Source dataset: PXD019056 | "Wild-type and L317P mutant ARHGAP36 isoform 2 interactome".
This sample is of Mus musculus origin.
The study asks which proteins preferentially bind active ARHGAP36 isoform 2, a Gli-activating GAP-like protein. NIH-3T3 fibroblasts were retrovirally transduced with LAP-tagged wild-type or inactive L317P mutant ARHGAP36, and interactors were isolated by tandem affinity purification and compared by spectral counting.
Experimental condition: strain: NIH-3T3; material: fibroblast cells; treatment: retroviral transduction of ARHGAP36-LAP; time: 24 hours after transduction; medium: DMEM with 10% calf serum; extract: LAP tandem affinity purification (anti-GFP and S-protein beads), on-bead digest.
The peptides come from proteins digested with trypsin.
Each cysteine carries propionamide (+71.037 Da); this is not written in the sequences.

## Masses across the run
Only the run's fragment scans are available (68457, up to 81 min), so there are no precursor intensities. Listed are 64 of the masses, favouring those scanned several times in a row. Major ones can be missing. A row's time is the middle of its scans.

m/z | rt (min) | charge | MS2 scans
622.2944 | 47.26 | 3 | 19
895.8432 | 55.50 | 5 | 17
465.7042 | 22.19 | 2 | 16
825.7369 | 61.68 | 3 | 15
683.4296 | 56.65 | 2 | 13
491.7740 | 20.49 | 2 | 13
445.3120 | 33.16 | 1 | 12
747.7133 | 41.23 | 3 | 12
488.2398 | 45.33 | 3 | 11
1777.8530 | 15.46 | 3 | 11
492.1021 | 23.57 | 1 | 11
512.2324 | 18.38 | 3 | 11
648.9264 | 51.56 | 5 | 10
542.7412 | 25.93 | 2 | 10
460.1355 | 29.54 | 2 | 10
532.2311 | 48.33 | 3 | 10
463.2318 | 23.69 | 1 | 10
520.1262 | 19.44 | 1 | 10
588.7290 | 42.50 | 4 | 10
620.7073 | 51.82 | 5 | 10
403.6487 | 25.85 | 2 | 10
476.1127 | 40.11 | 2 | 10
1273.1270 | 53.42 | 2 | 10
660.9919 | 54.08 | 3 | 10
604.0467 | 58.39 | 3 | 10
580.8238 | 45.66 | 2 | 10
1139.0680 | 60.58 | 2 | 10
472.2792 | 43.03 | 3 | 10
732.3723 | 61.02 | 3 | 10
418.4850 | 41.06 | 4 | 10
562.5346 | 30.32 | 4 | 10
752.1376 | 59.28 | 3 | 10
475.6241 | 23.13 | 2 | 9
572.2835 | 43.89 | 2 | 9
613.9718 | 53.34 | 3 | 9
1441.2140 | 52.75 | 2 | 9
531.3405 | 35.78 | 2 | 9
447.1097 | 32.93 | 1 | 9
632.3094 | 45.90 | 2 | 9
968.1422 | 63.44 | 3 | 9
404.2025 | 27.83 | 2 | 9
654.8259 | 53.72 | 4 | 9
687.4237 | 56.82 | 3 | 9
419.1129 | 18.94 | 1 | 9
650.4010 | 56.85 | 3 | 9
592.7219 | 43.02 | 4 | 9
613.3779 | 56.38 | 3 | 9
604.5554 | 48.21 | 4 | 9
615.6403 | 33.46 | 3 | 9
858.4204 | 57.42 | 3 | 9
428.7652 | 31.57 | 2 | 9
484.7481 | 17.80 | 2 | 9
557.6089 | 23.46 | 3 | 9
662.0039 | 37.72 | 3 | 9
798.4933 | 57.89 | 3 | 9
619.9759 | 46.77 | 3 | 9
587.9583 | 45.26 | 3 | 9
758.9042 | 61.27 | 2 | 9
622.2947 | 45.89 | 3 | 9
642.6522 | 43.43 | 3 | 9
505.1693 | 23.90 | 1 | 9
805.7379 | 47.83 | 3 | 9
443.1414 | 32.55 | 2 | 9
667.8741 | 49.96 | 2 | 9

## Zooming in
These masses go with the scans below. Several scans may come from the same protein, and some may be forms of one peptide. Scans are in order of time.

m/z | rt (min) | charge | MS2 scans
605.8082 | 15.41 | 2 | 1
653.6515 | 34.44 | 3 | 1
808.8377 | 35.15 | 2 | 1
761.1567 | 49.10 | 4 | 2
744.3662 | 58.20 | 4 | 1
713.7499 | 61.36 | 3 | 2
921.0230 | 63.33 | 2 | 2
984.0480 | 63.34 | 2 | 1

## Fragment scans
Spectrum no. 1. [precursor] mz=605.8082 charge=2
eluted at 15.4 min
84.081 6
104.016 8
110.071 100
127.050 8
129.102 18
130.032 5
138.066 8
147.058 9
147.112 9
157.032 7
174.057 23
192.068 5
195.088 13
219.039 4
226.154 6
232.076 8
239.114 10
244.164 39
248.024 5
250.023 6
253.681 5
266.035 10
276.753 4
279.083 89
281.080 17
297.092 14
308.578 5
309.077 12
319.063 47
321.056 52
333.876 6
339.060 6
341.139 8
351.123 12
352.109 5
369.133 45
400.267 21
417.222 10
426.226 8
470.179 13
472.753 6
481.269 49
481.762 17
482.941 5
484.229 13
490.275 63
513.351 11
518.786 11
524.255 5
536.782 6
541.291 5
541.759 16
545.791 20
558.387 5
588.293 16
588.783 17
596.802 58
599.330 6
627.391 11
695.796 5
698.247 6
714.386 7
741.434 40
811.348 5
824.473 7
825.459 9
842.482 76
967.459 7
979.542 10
Possible peptides:
  CGHTNNLRPK (0.99)
Peak labels: 84.081 immonium K-NH3 | 110.071 immonium H | 129.102 y1-H2O | 147.058 a1 | 147.112 y1 | 195.088 internal GH | 226.154 y2-H2O | 232.076 b2 | 239.114 internal HT | 244.164 y2 | 341.139 a3 | 351.123 b3-H2O | 369.133 b3 | 400.267 y3 | 470.179 b4 | 481.269 y8-H2O++ | 481.762 y8-NH3++ | 484.229 b8++ | 490.275 y8++ | 513.351 y4 | 518.786 y9++ | 596.802 parent-H2O++ | 627.391 y5 | 741.434 y6 | 811.348 b7 | 824.473 y7-H2O | 825.459 y7-NH3 | 842.482 y7 | 967.459 b8 | 979.542 y8

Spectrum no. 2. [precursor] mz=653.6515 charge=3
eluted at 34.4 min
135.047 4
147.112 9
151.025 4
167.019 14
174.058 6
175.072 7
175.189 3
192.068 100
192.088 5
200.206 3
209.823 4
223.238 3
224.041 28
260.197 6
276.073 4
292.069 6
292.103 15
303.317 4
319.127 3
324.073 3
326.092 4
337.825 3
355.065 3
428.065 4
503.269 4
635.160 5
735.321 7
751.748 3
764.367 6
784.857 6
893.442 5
Possible peptides:
  SSGSLGHRPSQEMDVMLK (0.90)
Peak labels: 147.112 y1 | 175.072 b2 | 260.197 y2 | 319.127 b4 | 735.321 b14++ | 764.367 y13++ | 784.857 b15++

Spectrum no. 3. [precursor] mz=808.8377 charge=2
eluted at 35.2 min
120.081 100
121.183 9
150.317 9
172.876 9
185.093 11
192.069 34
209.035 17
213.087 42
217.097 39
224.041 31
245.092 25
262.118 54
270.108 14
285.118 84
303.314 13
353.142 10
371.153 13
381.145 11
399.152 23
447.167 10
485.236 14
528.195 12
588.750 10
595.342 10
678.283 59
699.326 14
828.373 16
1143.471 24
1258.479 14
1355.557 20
Possible peptides:
  FNPDGEEEDVTVHE (0.90)
Peak labels: 120.081 immonium F | 185.093 internal PD-CO | 213.087 internal PD | 245.092 b2-NH3 | 262.118 b2 | 270.108 internal PDG | 285.118 y2 | 399.152 internal PDGE | 485.236 y4 | 528.195 internal PDGEE | 678.283 y12++ | 699.326 y6 | 828.373 y7 | 1143.471 y10 | 1355.557 y12

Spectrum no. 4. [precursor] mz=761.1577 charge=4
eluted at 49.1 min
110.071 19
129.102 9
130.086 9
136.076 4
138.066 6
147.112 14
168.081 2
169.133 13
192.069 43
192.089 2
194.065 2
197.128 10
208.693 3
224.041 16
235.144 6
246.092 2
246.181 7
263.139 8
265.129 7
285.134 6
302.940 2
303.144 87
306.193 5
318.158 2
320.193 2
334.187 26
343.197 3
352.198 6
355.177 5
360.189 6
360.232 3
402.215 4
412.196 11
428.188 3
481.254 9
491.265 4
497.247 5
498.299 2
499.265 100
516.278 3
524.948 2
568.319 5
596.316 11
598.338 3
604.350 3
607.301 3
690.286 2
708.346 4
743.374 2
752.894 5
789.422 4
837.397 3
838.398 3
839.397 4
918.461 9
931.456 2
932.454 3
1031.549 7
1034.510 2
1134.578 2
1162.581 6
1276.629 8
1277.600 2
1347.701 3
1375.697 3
Possible peptides: no confident match
A peptide near this m/z would explain some peaks: LLRDYQELMNVK (2+), giving 147.112 y1 | 246.181 y2 | 491.265 y4 | 604.350 y5 | 789.422 b6 | 1031.549 b8 | 1276.629 b10 | 1375.697 b11

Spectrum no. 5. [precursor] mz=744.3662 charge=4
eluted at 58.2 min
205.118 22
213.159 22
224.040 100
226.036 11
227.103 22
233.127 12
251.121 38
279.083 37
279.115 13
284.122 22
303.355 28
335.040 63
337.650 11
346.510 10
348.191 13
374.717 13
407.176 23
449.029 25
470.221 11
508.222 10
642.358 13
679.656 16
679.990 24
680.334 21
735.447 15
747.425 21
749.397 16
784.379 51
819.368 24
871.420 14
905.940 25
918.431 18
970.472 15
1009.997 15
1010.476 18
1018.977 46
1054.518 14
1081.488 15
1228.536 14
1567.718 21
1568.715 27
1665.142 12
Possible peptides:
  FMQTFVLAPEGSVPNKFYVHNDMFR (0.99)
Peak labels: 251.121 a2 | 279.115 b2 | 284.122 internal PEG | 348.191 internal TFV | 407.176 b3 | 508.222 b4 | 679.656 y17+++ | 679.990 y17+++ isotope | 749.397 internal PNKFYV | 784.379 y12++ | 819.368 y6 | 905.940 y15++ | 918.431 y7 | 970.472 y16++ | 1009.997 y17-H2O++ | 1010.476 y17-NH3++ | 1018.977 y17++ | 1054.518 y18++ | 1081.488 y8 | 1228.536 y9 | 1567.718 y12 | 1568.715 y12 isotope

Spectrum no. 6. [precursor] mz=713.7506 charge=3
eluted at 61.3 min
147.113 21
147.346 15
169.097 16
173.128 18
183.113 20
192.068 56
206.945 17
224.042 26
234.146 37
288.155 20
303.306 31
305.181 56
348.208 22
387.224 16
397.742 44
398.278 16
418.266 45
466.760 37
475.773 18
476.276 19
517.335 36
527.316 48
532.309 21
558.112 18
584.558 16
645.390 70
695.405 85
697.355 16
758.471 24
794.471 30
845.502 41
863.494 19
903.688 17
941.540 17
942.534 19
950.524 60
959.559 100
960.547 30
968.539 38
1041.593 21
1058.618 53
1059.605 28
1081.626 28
Possible peptides:
  VAKVEPAVSSIVNSIQVLASK (0.99)
Peak labels: 147.113 y1 | 169.097 internal PA | 234.146 y2 | 288.155 y3-NH3 | 305.181 y3 | 348.208 b7++ | 387.224 internal VSSI | 397.742 b8++ | 398.278 b4 | 418.266 y4 | 475.773 b10-H2O++ | 476.276 b10-H2O++ isotope | 517.335 y5 | 527.316 b5 | 532.309 b11-H2O++ | 645.390 y6 | 695.405 b7 | 758.471 y7 | 794.471 b8 | 845.502 y8 | 863.494 b9-H2O | 941.540 y9-H2O | 942.534 y9-NH3 | 950.524 b10-H2O | 959.559 y9 | 968.539 b10 | 1041.593 y10-NH3 | 1058.618 y10 | 1081.626 b11

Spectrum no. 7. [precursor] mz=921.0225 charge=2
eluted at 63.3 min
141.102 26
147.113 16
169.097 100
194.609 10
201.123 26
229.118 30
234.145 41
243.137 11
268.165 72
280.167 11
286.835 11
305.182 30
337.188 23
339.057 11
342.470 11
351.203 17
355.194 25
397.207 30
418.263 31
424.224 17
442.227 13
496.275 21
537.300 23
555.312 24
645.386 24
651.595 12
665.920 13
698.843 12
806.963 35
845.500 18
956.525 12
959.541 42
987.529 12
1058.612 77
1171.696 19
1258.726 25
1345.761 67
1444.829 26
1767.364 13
Against scan 6, the neutral mass is about 298.20 Da lighter. Shared peaks include scan 6's y1, y2, y3, y4, y6, y8, y9 and y10. Moved by the same mass: that scan's b5 to 229.118 (b2 here), b7 to 397.207 (b4 here), b8 to 496.275 (b5 here).
Possible peptides:
  VEPAVSSIVNSIQVLASK (0.99)
Peak labels: 141.102 internal PA-CO | 147.113 y1 | 169.097 internal PA | 201.123 a2 | 229.118 b2 | 234.145 y2 | 268.165 internal PAV | 305.182 y3 | 355.194 internal PAVS | 397.207 b4 | 418.263 y4 | 442.227 internal PAVSS | 496.275 b5 | 555.312 internal PAVSSI | 645.386 y6 | 806.963 y16++ | 845.500 y8 | 959.541 y9 | 1058.612 y10 | 1171.696 y11 | 1258.726 y12 | 1345.761 y13 | 1444.829 y14

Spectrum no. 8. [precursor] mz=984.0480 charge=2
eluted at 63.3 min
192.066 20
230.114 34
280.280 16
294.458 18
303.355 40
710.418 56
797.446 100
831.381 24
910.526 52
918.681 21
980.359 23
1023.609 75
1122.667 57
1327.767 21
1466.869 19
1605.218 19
Possible peptides:
  LLGSMDEVVLLSPVPELR (0.90)
Peak labels: 710.418 y6 | 797.446 y7 | 910.526 y8 | 1023.609 y9 | 1122.667 y10

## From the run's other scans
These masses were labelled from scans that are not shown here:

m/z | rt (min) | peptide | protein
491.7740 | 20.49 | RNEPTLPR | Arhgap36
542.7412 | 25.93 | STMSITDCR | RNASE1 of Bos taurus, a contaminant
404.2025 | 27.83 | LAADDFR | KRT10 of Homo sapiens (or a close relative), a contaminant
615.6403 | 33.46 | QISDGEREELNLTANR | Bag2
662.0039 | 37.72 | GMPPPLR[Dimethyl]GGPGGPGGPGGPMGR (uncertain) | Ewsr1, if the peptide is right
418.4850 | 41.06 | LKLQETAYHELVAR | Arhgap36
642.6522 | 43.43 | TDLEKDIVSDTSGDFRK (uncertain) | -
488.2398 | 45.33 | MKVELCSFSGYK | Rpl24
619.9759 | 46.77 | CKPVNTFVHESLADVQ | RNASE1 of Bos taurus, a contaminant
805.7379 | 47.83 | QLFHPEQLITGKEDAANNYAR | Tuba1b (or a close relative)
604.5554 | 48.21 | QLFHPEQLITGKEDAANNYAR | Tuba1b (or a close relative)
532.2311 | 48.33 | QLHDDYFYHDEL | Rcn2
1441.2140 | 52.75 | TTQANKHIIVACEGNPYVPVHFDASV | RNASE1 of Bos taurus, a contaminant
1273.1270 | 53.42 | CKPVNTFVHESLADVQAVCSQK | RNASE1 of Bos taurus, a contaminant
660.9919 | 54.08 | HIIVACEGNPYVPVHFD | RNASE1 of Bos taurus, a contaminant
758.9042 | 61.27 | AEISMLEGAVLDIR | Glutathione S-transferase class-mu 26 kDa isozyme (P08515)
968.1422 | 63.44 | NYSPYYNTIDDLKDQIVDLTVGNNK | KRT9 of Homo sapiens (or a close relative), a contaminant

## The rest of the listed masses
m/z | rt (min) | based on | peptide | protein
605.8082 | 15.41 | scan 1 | CGHTNNLRPK | Uba52
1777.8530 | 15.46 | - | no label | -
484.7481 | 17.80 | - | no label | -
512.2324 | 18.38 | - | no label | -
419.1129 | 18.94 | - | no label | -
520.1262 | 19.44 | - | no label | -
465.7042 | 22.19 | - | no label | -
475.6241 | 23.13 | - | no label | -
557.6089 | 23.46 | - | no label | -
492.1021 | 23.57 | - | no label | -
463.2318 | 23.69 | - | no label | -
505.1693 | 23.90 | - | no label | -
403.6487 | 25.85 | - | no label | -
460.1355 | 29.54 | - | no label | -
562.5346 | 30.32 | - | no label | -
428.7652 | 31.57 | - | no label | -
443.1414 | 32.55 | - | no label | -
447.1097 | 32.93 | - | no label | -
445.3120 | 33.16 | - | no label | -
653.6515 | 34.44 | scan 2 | SSGSLGHRPSQEMDVMLK | Cep170
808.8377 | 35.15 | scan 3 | FNPDGEEEDVTVHE | Cep170
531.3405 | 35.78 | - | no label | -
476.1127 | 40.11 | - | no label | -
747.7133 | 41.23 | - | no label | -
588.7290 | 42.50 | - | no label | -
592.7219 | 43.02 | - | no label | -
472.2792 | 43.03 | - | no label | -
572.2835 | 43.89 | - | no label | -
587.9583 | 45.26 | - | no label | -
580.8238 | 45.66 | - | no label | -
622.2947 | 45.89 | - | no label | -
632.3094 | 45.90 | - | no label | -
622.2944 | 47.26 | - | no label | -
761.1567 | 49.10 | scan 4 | no label | -
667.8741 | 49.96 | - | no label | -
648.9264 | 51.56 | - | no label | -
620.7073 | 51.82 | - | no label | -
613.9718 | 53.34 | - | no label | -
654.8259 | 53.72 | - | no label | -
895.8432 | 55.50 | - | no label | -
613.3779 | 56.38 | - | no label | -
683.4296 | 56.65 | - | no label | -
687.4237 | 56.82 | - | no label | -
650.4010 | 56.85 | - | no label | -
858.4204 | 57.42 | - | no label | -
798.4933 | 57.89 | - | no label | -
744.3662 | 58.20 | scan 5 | FMQTFVLAPEGSVPNKFYVHNDMFR | G3bp2
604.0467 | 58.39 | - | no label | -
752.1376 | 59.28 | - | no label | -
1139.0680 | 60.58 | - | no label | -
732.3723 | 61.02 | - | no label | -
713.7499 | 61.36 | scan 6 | VAKVEPAVSSIVNSIQVLASK | Rrbp1
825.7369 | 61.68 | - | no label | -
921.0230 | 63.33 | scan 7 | VEPAVSSIVNSIQVLASK | Rrbp1
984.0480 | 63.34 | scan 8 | LLGSMDEVVLLSPVPELR | Anapc1

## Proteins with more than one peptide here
- Scans 2 and 3: 2 peptides of Centrosomal protein of 170 kDa (Cep170, Q6A065). These scans cover residues 460-477 and 1575-1588 of its 1588 residues.
- Scans 6 and 7: 2 peptides of Ribosome-binding protein 1 (Rrbp1, Q99PL5). These scans cover residues 146-166 of its 1605 residues.